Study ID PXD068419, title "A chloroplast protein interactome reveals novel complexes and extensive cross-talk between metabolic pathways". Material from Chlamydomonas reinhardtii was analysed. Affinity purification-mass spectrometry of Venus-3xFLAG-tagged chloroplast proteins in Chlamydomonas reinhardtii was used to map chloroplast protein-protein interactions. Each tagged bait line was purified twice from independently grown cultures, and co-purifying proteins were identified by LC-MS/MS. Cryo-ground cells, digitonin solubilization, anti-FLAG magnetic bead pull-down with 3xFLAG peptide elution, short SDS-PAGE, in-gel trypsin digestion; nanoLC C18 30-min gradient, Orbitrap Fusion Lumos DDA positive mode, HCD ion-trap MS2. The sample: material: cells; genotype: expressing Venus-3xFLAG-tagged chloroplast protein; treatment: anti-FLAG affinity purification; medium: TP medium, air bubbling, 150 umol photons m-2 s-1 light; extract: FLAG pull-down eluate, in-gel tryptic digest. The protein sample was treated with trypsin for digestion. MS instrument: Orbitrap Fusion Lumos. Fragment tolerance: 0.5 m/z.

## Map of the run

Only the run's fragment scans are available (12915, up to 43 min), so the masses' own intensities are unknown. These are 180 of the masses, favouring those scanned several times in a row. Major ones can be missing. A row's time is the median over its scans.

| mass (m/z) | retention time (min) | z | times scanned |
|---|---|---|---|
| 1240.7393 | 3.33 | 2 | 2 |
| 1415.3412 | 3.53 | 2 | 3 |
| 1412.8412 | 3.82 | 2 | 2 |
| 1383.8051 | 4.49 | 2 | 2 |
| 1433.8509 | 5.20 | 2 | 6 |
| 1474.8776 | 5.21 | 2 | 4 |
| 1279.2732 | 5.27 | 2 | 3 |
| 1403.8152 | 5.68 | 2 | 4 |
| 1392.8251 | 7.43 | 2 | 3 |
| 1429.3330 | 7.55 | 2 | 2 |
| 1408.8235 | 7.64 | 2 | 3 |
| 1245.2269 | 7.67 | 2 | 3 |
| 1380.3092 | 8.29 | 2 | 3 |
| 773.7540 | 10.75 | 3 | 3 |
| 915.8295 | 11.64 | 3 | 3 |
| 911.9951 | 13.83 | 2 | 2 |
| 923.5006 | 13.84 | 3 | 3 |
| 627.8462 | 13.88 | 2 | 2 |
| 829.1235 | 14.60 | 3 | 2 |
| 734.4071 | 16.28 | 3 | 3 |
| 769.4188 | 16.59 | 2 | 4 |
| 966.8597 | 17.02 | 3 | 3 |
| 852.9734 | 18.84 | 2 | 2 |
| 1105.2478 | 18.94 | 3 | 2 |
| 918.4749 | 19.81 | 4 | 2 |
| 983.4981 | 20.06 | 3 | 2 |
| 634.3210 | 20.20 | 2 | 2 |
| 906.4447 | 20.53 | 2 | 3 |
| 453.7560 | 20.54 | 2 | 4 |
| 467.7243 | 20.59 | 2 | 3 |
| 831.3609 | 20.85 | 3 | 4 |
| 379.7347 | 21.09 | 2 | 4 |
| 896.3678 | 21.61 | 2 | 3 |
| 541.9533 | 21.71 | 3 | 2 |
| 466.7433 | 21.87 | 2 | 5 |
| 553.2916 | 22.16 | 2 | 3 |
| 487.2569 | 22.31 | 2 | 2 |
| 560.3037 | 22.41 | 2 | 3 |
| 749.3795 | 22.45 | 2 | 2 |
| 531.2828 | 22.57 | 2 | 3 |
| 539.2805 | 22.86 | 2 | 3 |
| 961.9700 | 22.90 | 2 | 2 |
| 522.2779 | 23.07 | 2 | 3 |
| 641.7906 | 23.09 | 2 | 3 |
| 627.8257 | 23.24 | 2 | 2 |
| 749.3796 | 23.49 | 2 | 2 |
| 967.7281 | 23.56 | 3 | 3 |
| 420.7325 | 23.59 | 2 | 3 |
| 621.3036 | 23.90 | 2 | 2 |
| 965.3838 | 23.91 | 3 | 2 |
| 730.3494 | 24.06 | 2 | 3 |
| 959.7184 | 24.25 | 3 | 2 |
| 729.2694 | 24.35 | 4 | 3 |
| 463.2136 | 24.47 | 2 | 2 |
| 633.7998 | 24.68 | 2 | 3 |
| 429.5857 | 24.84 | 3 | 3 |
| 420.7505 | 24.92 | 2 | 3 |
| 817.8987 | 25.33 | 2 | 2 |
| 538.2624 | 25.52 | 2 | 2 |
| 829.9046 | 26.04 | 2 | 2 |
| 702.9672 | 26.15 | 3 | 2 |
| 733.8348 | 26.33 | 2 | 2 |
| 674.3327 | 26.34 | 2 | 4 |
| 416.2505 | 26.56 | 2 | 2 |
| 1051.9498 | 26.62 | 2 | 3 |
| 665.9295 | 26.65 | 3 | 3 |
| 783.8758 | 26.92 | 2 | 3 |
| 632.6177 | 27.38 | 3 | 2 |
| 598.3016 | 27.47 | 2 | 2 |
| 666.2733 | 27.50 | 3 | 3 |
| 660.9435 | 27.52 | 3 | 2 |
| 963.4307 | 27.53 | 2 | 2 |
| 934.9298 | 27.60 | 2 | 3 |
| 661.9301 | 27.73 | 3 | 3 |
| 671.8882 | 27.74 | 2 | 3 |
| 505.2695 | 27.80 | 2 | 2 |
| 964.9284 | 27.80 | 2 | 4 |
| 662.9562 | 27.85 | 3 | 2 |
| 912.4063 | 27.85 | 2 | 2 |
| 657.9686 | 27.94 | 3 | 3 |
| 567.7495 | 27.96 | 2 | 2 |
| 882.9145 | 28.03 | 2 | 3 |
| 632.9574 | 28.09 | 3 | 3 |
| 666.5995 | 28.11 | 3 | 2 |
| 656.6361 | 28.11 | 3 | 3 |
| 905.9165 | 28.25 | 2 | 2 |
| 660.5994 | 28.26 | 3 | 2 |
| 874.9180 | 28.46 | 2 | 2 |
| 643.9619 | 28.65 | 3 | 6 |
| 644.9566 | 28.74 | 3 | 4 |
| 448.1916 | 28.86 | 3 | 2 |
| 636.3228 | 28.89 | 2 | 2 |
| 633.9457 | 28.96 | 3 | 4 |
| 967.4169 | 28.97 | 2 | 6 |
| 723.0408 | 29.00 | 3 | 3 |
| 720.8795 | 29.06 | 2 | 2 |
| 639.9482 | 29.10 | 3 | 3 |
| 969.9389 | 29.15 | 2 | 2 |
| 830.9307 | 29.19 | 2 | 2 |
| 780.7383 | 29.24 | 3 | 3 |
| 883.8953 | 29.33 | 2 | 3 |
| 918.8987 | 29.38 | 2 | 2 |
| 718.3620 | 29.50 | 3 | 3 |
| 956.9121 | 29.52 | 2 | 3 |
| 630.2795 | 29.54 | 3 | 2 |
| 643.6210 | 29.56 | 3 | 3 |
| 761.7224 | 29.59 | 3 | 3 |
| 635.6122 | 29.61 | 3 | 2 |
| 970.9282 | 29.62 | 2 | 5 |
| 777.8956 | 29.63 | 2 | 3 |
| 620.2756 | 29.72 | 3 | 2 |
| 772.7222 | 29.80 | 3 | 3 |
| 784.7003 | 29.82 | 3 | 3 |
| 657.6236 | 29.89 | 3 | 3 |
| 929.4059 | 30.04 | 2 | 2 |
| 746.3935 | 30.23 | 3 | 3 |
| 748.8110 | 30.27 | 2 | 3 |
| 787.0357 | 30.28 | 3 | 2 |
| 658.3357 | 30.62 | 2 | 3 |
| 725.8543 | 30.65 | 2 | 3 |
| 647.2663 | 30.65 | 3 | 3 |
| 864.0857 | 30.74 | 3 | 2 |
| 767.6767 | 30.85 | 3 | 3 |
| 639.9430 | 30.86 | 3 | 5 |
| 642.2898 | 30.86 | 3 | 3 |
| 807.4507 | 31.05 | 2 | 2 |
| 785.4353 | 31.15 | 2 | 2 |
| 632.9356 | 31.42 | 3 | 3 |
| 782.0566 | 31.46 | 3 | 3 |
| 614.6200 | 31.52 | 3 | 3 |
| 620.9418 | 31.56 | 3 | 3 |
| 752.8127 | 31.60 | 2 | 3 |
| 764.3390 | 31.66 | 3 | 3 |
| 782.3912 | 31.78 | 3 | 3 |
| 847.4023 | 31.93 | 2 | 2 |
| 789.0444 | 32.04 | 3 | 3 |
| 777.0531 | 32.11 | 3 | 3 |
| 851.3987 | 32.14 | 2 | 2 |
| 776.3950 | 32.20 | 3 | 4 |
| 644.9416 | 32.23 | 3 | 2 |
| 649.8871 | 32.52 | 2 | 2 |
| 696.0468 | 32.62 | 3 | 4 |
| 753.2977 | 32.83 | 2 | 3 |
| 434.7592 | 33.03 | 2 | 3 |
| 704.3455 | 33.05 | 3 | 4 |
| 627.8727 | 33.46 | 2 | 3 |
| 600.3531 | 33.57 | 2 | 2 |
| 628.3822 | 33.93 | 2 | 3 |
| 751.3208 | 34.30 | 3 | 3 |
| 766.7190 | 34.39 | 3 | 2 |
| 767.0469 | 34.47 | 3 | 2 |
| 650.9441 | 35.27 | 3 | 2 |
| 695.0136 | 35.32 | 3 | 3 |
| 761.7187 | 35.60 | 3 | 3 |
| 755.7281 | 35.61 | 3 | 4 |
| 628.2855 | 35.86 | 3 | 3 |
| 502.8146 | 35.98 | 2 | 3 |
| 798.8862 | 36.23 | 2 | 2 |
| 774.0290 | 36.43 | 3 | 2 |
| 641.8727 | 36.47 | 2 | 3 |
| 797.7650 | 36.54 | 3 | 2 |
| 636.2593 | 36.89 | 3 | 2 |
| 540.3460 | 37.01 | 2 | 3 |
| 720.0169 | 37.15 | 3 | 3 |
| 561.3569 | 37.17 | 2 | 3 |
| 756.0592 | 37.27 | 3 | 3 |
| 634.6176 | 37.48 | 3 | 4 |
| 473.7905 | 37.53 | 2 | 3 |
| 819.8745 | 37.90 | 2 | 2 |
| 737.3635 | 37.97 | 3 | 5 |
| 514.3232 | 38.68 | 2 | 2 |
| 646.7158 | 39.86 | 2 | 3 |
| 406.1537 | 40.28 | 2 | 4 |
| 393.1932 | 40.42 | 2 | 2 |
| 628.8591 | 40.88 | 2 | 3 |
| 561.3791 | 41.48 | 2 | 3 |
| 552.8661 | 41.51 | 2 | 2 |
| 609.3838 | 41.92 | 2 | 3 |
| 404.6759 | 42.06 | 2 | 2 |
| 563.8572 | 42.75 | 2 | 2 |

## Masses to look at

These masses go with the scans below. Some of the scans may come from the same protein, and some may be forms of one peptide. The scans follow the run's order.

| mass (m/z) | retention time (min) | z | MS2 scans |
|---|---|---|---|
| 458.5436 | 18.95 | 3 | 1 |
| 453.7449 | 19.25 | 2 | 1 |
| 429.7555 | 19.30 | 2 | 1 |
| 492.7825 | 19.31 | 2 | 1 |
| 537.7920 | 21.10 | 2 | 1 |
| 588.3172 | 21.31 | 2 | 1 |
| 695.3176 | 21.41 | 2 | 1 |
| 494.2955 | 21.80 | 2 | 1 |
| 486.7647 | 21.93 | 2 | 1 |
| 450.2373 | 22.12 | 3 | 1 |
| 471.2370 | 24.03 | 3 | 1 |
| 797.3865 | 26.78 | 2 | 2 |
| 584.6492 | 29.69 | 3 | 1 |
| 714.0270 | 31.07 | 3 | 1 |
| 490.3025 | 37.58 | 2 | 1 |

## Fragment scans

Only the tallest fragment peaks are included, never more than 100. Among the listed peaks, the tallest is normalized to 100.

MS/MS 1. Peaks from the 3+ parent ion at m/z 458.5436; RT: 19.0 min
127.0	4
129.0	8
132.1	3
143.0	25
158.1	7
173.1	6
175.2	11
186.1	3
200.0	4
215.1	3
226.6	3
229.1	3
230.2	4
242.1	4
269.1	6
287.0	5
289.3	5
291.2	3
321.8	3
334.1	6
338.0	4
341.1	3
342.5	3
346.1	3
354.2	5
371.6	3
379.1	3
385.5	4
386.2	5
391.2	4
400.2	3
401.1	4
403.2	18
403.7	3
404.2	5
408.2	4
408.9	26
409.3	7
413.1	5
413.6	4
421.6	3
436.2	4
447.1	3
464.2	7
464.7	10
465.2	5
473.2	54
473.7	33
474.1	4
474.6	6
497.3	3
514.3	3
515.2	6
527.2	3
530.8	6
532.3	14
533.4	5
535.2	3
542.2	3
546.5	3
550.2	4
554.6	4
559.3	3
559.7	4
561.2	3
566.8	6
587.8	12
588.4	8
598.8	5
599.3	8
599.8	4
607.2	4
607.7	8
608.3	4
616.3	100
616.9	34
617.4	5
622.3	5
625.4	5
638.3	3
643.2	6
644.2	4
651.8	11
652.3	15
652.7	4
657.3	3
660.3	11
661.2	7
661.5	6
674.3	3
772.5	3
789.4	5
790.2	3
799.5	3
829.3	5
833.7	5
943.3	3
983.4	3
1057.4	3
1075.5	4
Interpreted peaks: 616.3 y13++; 473.2 y9++; 408.9 y8++; 143.0 b2; 403.2 y5; 532.3 y6; 587.8 y12++; 651.8 y14++; 175.2 y1; 660.3 y7; 464.7 y9-NH3++ or y9-H2O++; 129.0 b4++; 530.8 y10++; 533.4 y6 M+1; 346.1 y4; 514.3 y6-H2O
Ranked matches:
1. AAGGGDERQEGGGGR 0.99

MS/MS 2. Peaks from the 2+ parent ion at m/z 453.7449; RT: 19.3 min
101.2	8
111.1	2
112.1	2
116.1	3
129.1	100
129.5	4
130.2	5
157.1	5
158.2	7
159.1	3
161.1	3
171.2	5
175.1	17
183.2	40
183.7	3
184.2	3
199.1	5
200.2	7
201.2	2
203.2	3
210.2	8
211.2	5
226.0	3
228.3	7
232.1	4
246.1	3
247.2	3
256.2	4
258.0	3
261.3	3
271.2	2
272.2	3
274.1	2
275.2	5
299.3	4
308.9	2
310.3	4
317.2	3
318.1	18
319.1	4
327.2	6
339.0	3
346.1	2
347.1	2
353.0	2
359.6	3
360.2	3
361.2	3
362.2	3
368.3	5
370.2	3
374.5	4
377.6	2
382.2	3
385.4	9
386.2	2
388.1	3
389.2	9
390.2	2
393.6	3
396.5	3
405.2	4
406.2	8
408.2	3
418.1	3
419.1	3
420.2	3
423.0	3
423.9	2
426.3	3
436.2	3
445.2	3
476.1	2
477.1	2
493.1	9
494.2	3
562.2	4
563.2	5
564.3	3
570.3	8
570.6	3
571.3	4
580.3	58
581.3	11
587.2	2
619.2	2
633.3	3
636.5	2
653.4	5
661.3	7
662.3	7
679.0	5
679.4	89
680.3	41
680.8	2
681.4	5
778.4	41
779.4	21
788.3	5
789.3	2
Interpreted peaks: 679.4 y6; 580.3 y5; 778.4 y7; 680.3 y6 M+1; 779.4 y7 M+1; 318.1 y2-NH3; 175.1 y1; 581.3 y5 M+1; 389.2 y3-NH3; 493.1 y4; 101.2 a1; 406.2 y3; 210.2 b2-H2O; 228.3 b2; 200.2 a2; 158.2 y1-NH3; 327.2 b3; 563.2 y5-NH3; 157.1 y1-H2O; 299.3 a3; 310.3 b3-NH3; 317.2 y2-H2O; 494.2 y4 M+1; 390.2 y3-NH3 M+1
Ranked matches:
1. KVVSSAC(+57.02)R 0.99

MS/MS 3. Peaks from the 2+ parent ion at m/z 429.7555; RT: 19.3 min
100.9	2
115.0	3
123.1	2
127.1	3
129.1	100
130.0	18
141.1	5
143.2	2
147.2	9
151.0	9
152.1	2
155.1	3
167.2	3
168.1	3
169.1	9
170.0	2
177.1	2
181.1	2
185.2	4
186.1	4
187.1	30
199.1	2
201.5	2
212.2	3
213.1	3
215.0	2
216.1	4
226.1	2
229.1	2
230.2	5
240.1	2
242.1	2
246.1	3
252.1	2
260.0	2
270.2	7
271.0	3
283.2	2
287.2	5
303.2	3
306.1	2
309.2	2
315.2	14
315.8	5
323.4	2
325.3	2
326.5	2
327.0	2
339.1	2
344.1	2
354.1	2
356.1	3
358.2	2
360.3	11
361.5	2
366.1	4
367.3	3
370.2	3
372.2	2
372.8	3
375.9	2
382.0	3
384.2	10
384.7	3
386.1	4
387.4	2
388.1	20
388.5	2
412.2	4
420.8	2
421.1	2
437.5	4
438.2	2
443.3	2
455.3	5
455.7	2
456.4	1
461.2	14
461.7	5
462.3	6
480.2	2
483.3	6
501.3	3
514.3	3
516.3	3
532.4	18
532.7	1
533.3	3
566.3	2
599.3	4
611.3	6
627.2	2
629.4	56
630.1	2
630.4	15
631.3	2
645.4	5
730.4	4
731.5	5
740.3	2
Interpreted peaks: 129.1 y1-H2O; 629.4 y7; 532.4 y6; 315.2 y7++; 461.2 y5; 360.3 y4; 147.2 y1; 611.3 y7-H2O; 230.2 b2; 730.4 y8; 213.1 b2-NH3; 303.2 y3; 514.3 y6-H2O; 246.1 y2; 212.2 b2-H2O; 443.3 y5-H2O; 309.2 b3-H2O
Ranked matches:
1. KTPATGGVK 0.99

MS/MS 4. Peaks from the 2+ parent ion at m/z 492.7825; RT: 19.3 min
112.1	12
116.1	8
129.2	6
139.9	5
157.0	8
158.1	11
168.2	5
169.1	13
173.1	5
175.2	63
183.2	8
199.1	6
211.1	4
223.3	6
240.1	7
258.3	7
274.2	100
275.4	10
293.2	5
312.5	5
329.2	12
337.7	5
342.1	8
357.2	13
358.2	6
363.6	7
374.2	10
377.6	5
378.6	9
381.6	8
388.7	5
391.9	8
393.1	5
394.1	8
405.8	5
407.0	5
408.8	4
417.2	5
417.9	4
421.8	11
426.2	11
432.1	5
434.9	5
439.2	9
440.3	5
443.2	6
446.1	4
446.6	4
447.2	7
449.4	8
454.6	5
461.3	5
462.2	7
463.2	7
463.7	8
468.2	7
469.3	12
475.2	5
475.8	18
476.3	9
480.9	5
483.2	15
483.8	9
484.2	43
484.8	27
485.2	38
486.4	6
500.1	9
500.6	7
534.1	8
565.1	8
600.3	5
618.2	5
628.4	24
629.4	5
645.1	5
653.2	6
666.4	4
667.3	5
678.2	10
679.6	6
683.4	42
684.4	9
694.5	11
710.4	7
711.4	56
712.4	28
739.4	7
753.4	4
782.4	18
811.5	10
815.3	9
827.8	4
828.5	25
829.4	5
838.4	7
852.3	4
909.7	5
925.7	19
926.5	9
Interpreted peaks: 274.2 y2; 175.2 y1; 711.4 b6; 683.4 a6; 712.4 b6 M+1; 828.5 y7; 628.4 y5; 782.4 a7; 357.2 b3; 329.2 a3; 158.1 y1-NH3; 811.5 y7-NH3; 500.1 y4; 483.8 precursor-H2O++; 157.0 y1-H2O; 468.2 b4-NH3; 739.4 y6-H2O; 129.2 a1; 629.4 y5 M+1; 829.4 y7 M+1; 211.1 b2-NH3
Ranked matches:
1. RAEKPEVR 0.95

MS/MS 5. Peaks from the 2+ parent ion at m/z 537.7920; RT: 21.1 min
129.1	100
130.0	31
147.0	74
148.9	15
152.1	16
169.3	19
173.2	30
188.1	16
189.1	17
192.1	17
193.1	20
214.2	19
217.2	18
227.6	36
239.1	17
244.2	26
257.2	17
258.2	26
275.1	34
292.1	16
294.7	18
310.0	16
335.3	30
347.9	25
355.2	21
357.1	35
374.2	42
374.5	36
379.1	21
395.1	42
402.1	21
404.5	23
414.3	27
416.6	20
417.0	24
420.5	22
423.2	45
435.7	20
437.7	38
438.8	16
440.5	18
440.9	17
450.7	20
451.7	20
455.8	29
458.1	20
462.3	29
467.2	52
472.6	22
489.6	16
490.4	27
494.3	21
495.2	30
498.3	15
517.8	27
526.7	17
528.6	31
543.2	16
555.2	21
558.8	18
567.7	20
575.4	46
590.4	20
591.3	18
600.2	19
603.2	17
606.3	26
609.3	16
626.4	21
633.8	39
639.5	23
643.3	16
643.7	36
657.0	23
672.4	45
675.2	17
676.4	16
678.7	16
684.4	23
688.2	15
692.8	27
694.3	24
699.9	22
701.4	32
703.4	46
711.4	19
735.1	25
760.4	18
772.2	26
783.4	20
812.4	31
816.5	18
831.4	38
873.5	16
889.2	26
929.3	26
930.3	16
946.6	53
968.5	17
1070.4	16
Interpreted peaks: 129.1 y1-H2O; 147.0 y1; 946.6 y8; 703.4 y6; 374.2 y3; 831.4 y7; 275.1 y2; 701.4 b6; 528.6 precursor-H2O++; 244.2 b2; 555.2 b5-NH3; 355.2 b3-NH3; 590.4 y5; 783.4 b7-NH3; 257.2 y2-H2O
Ranked matches:
1. KDQISEVQK 0.99

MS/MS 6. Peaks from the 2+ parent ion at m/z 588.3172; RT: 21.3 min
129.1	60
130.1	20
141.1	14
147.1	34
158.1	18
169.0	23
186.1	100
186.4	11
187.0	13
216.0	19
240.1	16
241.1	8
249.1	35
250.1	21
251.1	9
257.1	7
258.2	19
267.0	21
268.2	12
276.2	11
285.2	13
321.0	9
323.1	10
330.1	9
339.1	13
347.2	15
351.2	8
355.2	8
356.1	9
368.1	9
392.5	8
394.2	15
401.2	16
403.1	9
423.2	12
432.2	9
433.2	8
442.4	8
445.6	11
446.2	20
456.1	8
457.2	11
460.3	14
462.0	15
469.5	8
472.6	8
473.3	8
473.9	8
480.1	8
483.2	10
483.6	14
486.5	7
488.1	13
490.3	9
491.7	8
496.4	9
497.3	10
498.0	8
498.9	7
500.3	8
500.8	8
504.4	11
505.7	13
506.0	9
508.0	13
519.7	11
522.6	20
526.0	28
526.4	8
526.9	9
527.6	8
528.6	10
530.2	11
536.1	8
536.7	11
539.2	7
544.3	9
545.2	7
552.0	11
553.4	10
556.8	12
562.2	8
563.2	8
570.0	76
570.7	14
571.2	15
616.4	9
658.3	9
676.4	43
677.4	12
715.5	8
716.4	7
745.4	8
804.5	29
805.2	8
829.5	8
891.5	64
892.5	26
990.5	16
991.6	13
Interpreted peaks: 186.1 b2; 891.5 y8; 129.1 y1-H2O; 676.4 y6; 147.1 y1; 804.5 y7; 892.5 y8 M+1; 169.0 b2-NH3; 267.0 b3-H2O; 258.2 y2-H2O; 158.1 a2; 990.5 y9; 347.2 y3; 460.3 y4; 285.2 b3; 991.6 y9 M+1; 677.4 y6 M+1; 276.2 y2; 483.2 b5-NH3; 829.5 b8; 500.3 b5; 355.2 b4-NH3; 257.1 a3
Ranked matches:
1. ANVSKSELAEK 0.99

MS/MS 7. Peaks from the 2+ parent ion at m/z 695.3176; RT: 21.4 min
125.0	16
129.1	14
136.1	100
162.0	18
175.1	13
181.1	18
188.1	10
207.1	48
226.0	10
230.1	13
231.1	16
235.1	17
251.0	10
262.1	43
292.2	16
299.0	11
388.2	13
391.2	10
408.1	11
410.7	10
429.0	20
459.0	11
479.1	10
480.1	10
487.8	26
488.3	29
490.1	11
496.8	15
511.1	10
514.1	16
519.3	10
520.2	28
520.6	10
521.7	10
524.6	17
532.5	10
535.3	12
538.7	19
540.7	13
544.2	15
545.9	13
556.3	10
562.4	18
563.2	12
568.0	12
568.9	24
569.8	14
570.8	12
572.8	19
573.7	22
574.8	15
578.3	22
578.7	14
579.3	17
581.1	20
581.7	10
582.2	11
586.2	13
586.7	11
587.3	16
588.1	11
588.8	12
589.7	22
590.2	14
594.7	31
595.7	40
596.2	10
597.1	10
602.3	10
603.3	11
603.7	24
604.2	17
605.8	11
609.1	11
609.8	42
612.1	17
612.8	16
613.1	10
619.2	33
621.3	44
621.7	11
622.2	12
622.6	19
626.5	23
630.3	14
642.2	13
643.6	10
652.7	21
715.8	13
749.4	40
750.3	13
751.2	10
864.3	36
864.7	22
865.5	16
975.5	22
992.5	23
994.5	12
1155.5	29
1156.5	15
Interpreted peaks: 136.1 imm Y; 207.1 a2; 621.3 y5; 262.1 y2; 749.4 y6; 864.3 y7; 1155.5 y9; 520.2 y4; 992.5 y8; 975.5 y8-NH3; 578.3 y9++; 235.1 b2; 1156.5 y9 M+1; 175.1 y1; 750.3 y6 M+1; 603.3 y5-H2O; 391.2 y3
Ranked matches:
1. AYYQDKTEESR 0.99

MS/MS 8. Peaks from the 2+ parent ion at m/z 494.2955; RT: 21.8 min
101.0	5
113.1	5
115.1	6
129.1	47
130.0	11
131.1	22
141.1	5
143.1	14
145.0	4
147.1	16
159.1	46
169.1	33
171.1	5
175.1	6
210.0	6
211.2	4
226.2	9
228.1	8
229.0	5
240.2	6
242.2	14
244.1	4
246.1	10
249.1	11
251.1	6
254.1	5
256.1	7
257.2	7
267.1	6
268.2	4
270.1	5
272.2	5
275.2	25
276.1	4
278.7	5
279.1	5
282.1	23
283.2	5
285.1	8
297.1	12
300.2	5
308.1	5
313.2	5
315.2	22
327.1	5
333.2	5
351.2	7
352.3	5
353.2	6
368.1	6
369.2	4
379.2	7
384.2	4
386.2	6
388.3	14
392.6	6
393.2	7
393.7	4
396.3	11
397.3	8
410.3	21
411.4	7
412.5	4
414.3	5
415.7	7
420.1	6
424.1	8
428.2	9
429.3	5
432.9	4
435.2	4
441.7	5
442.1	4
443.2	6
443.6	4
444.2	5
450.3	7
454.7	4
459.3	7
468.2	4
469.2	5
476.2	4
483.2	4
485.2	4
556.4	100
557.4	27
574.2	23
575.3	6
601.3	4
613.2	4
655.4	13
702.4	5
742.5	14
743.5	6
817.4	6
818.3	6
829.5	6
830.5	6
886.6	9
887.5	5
Interpreted peaks: 556.4 y5; 129.1 y1-H2O; 159.1 b2; 557.4 y5 M+1; 275.2 y2; 131.1 a2; 315.2 b4-H2O; 147.1 y1; 388.3 y3; 742.5 y7; 655.4 y6; 246.1 b3; 886.6 y9; 228.1 b3-H2O; 459.3 y4; 257.2 y2-H2O; 829.5 y8; 743.5 y7 M+1; 141.1 b2-H2O; 887.5 y9 M+1
Ranked matches:
1. TGSSVPAIKK 0.99

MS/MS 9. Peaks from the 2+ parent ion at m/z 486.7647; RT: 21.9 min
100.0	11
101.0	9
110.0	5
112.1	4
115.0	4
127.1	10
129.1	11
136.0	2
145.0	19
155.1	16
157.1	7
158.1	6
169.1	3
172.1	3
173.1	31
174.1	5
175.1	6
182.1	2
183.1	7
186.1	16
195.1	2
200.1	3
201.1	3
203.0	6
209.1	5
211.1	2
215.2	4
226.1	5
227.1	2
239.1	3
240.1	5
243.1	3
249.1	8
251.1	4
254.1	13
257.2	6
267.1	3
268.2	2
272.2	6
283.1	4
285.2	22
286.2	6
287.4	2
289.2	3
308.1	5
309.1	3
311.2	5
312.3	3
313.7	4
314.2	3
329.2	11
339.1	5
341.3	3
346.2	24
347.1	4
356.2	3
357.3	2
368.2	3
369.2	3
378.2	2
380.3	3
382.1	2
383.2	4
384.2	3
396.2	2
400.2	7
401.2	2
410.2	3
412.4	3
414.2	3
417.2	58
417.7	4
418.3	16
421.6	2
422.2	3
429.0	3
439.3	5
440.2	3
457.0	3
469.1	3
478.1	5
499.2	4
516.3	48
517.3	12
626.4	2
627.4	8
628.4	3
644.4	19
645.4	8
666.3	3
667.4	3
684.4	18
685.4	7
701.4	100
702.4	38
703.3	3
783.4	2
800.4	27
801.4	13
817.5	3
Interpreted peaks: 701.4 y8; 417.2 y5; 516.3 y6; 702.4 y8 M+1; 173.1 b2; 800.4 y9; 346.2 y4; 644.4 y7; 145.0 a2; 684.4 b8; 155.1 b2-H2O; 254.1 b3-H2O; 801.4 y9 M+1; 517.3 y6 M+1; 329.2 b4; 627.4 b7; 645.4 y7 M+1; 157.1 y1-H2O; 400.2 y5-NH3; 685.4 b8 M+1; 175.1 y1; 311.2 b4-H2O; 439.3 b5-H2O; 215.2 y2-NH3; 289.2 y3; 628.4 b7 M+1; 401.2 y5-NH3 M+1; 783.4 y9-NH3
Ranked matches:
1. ATVGQVAGGGR 0.99

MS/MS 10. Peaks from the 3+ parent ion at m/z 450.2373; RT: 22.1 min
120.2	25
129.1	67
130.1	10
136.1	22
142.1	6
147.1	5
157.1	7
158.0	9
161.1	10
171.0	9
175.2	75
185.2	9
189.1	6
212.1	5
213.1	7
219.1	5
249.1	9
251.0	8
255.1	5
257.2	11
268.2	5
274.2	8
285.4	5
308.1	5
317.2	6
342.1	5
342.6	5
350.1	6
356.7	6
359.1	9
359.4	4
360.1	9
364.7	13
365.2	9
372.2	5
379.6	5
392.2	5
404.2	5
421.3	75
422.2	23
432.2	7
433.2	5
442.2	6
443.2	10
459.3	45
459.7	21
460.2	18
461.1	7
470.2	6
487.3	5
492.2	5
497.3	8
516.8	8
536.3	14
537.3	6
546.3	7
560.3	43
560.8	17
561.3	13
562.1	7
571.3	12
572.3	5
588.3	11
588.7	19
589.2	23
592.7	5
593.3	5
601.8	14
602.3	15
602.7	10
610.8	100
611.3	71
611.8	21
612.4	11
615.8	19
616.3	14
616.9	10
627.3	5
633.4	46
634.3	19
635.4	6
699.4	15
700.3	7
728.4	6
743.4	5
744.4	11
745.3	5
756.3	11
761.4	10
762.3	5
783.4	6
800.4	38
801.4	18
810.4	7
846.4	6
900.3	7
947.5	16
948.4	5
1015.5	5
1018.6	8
Interpreted peaks: 610.8 y10++; 175.2 y1; 421.3 y3; 633.4 y5; 459.3 y7++; 560.3 y9++; 120.2 imm F; 422.2 y3 M+1; 634.3 y5 M+1; 536.3 y4; 588.3 b5 or b10++; 257.2 y2-NH3; 744.4 y6-NH3; 761.4 y6; 274.2 y2; 516.8 y8++; 157.1 y1-H2O; 432.2 b4; 537.3 y4 M+1; 745.3 y6-NH3 M+1; 762.3 y6 M+1; 212.1 b2-H2O
Ranked matches:
1. KTSDRQPDFVR 0.99

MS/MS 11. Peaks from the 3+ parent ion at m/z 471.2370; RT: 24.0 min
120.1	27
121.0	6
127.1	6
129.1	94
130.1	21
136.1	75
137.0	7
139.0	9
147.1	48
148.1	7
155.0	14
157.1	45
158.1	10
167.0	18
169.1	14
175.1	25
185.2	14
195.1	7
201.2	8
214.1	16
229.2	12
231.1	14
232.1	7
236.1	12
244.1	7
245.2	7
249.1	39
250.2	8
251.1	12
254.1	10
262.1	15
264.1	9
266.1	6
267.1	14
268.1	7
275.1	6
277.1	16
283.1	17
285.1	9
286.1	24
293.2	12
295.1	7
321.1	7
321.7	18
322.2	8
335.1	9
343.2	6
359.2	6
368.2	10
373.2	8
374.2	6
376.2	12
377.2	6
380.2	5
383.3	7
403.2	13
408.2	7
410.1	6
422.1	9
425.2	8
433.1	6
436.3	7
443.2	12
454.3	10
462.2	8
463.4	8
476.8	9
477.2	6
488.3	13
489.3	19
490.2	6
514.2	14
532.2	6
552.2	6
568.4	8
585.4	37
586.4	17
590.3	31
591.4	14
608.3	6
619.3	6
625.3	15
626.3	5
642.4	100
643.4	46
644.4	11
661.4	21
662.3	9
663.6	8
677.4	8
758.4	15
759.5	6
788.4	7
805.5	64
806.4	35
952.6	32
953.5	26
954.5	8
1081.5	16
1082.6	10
Interpreted peaks: 642.4 y6; 129.1 y1-H2O; 136.1 imm Y; 805.5 y7; 147.1 y1 or a2; 643.4 y6 M+1; 157.1 b2-H2O; 585.4 y5; 806.4 y7 M+1; 952.6 y8; 120.1 imm F; 175.1 b2; 321.7 y6++; 586.4 y5 M+1; 214.1 b3-H2O; 1081.5 y9; 488.3 y4; 403.2 y7++; 293.2 y5++; 1082.6 y9 M+1; 476.8 y8++; 201.2 y2-NH3; 568.4 y5-NH3; 619.3 y11++
Ranked matches:
1. SSGVEFYGPNRAK 0.99

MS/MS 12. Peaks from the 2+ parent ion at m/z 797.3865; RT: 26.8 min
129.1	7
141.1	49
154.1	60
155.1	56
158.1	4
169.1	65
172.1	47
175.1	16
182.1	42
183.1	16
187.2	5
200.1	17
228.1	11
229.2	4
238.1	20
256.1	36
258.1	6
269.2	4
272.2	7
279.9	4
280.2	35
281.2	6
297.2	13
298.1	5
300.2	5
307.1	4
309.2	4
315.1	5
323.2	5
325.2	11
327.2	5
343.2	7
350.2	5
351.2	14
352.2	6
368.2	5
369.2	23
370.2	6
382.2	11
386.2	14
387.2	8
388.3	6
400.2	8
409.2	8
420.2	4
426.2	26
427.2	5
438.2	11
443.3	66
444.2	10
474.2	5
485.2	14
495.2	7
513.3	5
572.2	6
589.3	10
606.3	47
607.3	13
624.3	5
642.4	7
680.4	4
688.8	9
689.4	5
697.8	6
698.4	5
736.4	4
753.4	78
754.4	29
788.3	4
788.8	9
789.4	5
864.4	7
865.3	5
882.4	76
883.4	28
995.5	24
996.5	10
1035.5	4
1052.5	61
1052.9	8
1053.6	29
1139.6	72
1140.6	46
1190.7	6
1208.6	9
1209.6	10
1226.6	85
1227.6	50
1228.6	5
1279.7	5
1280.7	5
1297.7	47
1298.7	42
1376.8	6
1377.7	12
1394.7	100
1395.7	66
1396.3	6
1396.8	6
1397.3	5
Interpreted peaks: 1394.7 y13; 1226.6 y11; 753.4 y6; 882.4 y7; 1139.6 y10; 443.3 y4; 1395.7 y13 M+1; 1052.5 y9; 1227.6 y11 M+1; 606.3 y5; 172.1 a2; 1297.7 y12; 1140.6 y10 M+1; 1298.7 y12 M+1; 182.1 b2-H2O; 280.2 b3-NH3; 754.4 y6 M+1; 883.4 y7 M+1; 426.2 y4-NH3; 995.5 y8; 369.2 y3-NH3; 200.1 b2; 175.1 y1; 386.2 y3; 351.2 b4-NH3; 297.2 b3; 607.3 y5 M+1; 1377.7 y13-NH3; 438.2 b5-NH3; 589.3 y5-NH3; 1209.6 y11-NH3; 444.2 y4 M+1; 996.5 y8 M+1; 1208.6 b12; 688.8 y13-H2O++; 272.2 y2-NH3; 864.4 y7-H2O; 1190.7 b12-H2O; 1376.8 y13-H2O; 370.2 y3-NH3 M+1; 350.2 b4-H2O; 1280.7 y12-NH3; 1279.7 y12-H2O; 736.4 y6-NH3; 1035.5 y9-NH3; 158.1 y1-NH3; 269.2 a3
Ranked matches:
1. QAPASSGIEFYGPNR 0.99

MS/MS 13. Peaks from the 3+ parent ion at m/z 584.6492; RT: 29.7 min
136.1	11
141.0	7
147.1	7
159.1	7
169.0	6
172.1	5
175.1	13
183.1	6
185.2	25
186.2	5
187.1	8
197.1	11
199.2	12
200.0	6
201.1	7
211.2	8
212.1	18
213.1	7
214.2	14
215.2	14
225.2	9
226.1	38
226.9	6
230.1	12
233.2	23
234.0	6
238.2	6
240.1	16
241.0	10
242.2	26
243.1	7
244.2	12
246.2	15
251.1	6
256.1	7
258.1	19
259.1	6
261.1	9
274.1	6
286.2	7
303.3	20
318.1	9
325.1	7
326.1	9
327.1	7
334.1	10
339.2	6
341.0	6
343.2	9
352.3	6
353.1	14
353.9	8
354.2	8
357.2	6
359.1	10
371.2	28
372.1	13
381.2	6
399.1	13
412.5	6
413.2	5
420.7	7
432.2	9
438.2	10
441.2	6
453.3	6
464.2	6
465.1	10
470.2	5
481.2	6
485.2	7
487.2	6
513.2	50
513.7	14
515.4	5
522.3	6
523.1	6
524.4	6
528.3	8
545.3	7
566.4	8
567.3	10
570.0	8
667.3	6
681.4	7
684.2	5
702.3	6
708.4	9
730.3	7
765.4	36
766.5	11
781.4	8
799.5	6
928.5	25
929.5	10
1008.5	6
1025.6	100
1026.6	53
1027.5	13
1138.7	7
Interpreted peaks: 1025.6 y8; 1026.6 y8 M+1; 513.2 y8++; 226.1 b3-H2O; 765.4 y6; 928.5 y7; 303.3 y2; 175.1 y1; 244.2 b3; 136.1 imm Y; 766.5 y6 M+1; 929.5 y7 M+1; 465.1 y7++; 708.4 y5; 432.2 y3; 570.0 y9++; 528.3 y4-NH3; 545.3 y4; 1138.7 y9; 286.2 y2-NH3; 339.2 b4-H2O; 357.2 b4
Ranked matches:
1. GSVLQEIPYGYLEKR 0.99

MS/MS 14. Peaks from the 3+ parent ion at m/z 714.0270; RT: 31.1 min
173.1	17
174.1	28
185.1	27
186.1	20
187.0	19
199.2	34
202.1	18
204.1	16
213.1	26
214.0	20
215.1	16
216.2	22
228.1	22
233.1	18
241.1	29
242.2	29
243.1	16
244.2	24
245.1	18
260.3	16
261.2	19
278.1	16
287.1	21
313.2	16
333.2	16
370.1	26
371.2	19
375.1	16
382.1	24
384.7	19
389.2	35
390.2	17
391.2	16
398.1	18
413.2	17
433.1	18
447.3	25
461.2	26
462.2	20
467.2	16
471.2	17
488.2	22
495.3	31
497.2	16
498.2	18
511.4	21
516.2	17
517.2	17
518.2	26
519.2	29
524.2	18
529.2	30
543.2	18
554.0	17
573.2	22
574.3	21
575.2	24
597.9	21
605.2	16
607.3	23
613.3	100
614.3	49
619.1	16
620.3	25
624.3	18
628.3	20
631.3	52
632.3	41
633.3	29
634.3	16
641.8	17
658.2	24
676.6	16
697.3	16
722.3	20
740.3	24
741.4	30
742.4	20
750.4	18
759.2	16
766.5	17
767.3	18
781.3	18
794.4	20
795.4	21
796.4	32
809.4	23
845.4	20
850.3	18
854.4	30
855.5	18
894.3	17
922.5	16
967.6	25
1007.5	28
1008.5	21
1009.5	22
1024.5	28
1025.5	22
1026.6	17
Interpreted peaks: 613.3 b11-H2O++; 529.2 b9++; 511.4 b5; 795.4 b7; 398.1 b4; 498.2 y9++; 313.2 a3; 375.1 y3
Ranked matches:
1. RPSGLQRFDSVASTM(+15.99)DVTR picked at isotope +1 0.50

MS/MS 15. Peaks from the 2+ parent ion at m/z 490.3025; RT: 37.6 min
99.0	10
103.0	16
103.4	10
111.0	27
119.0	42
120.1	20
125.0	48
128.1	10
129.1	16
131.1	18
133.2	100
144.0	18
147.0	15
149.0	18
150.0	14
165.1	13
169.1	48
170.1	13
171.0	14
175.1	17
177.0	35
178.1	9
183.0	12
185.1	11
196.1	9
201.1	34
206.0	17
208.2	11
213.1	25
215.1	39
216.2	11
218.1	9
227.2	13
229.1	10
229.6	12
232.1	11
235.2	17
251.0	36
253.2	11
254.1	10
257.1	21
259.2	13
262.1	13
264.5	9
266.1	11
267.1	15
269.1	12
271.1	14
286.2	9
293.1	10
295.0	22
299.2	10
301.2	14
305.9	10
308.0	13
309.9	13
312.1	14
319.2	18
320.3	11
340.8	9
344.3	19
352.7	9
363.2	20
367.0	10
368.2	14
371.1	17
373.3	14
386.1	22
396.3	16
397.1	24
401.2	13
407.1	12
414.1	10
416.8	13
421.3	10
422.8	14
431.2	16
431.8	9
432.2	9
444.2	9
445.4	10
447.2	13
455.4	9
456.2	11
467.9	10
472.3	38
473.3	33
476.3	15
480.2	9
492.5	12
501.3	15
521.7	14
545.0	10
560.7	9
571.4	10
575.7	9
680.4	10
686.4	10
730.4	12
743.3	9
Interpreted peaks: nothing assigned
Ranked matches: unassigned

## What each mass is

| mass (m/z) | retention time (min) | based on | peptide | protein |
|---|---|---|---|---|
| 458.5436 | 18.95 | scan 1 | AAGGGDERQEGGGGR | RB38 |
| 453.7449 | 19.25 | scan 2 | KVVSSAC(+57.02)R | Uncharacterized protein (A0A2K3D552) |
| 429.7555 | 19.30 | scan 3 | KTPATGGVK | ch3-IV (or a close relative) |
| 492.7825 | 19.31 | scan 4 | RAEKPEVR | Large ribosomal subunit protein eL24-related N-terminal domain-containing protein (A0A2K3DE61) |
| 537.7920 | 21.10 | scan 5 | KDQISEVQK | Large ribosomal subunit protein eL24-related N-terminal domain-containing protein (A0A2K3DE61) |
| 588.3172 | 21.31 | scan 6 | ANVSKSELAEK | 40S ribosomal protein S24 (A8I0I1) |
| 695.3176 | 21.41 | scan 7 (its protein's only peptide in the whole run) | AYYQDKTEESR | Uncharacterized protein (A8JBB4) (rests on one peptide) |
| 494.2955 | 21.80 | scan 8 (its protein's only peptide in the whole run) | TGSSVPAIKK | Uncharacterized protein (A8HRZ0) (rests on one peptide) |
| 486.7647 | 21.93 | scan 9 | ATVGQVAGGGR | Uncharacterized protein (A0A2K3D552) |
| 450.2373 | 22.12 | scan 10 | KTSDRQPDFVR | RB38 |
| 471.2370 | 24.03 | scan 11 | SSGVEFYGPNRAK | cabII-1 |
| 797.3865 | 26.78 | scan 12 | QAPASSGIEFYGPNR | a variant or close relative of cabII-1 |
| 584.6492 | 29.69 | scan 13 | GSVLQEIPYGYLEKR | LciC |
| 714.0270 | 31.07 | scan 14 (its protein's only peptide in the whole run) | RPSGLQRFDSVASTM(+15.99)DVTR picked at isotope +1 (only a guess) | Ricin B lectin domain-containing protein (A0A2K3CUZ0), if the peptide is right (rests on one peptide) |
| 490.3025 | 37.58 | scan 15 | unassigned | - |

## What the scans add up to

- Scans 1 and 10: 2 peptides of 38 kDa RNA-binding protein (RB38, Q6EMK7). These scans cover residues 158-168 and 210-224 of its 382 residues.
- Scans 2 and 9: 2 peptides of Uncharacterized protein (CHLRE_12g535851v5, A0A2K3D552). These scans cover residues 184-202 of its 287 residues.
- Scans 4 and 5: 2 peptides of Large ribosomal subunit protein eL24-related N-terminal domain-containing protein (CHLRE_09g391097v5, A0A2K3DE61). These scans cover residues 87-95 and 121-128 of its 173 residues.
- Scans 11 and 12: 2 peptides of Chlorophyll a-b binding protein of LHCII type I, chloroplastic (cabII-1, P14273) or of its close relatives.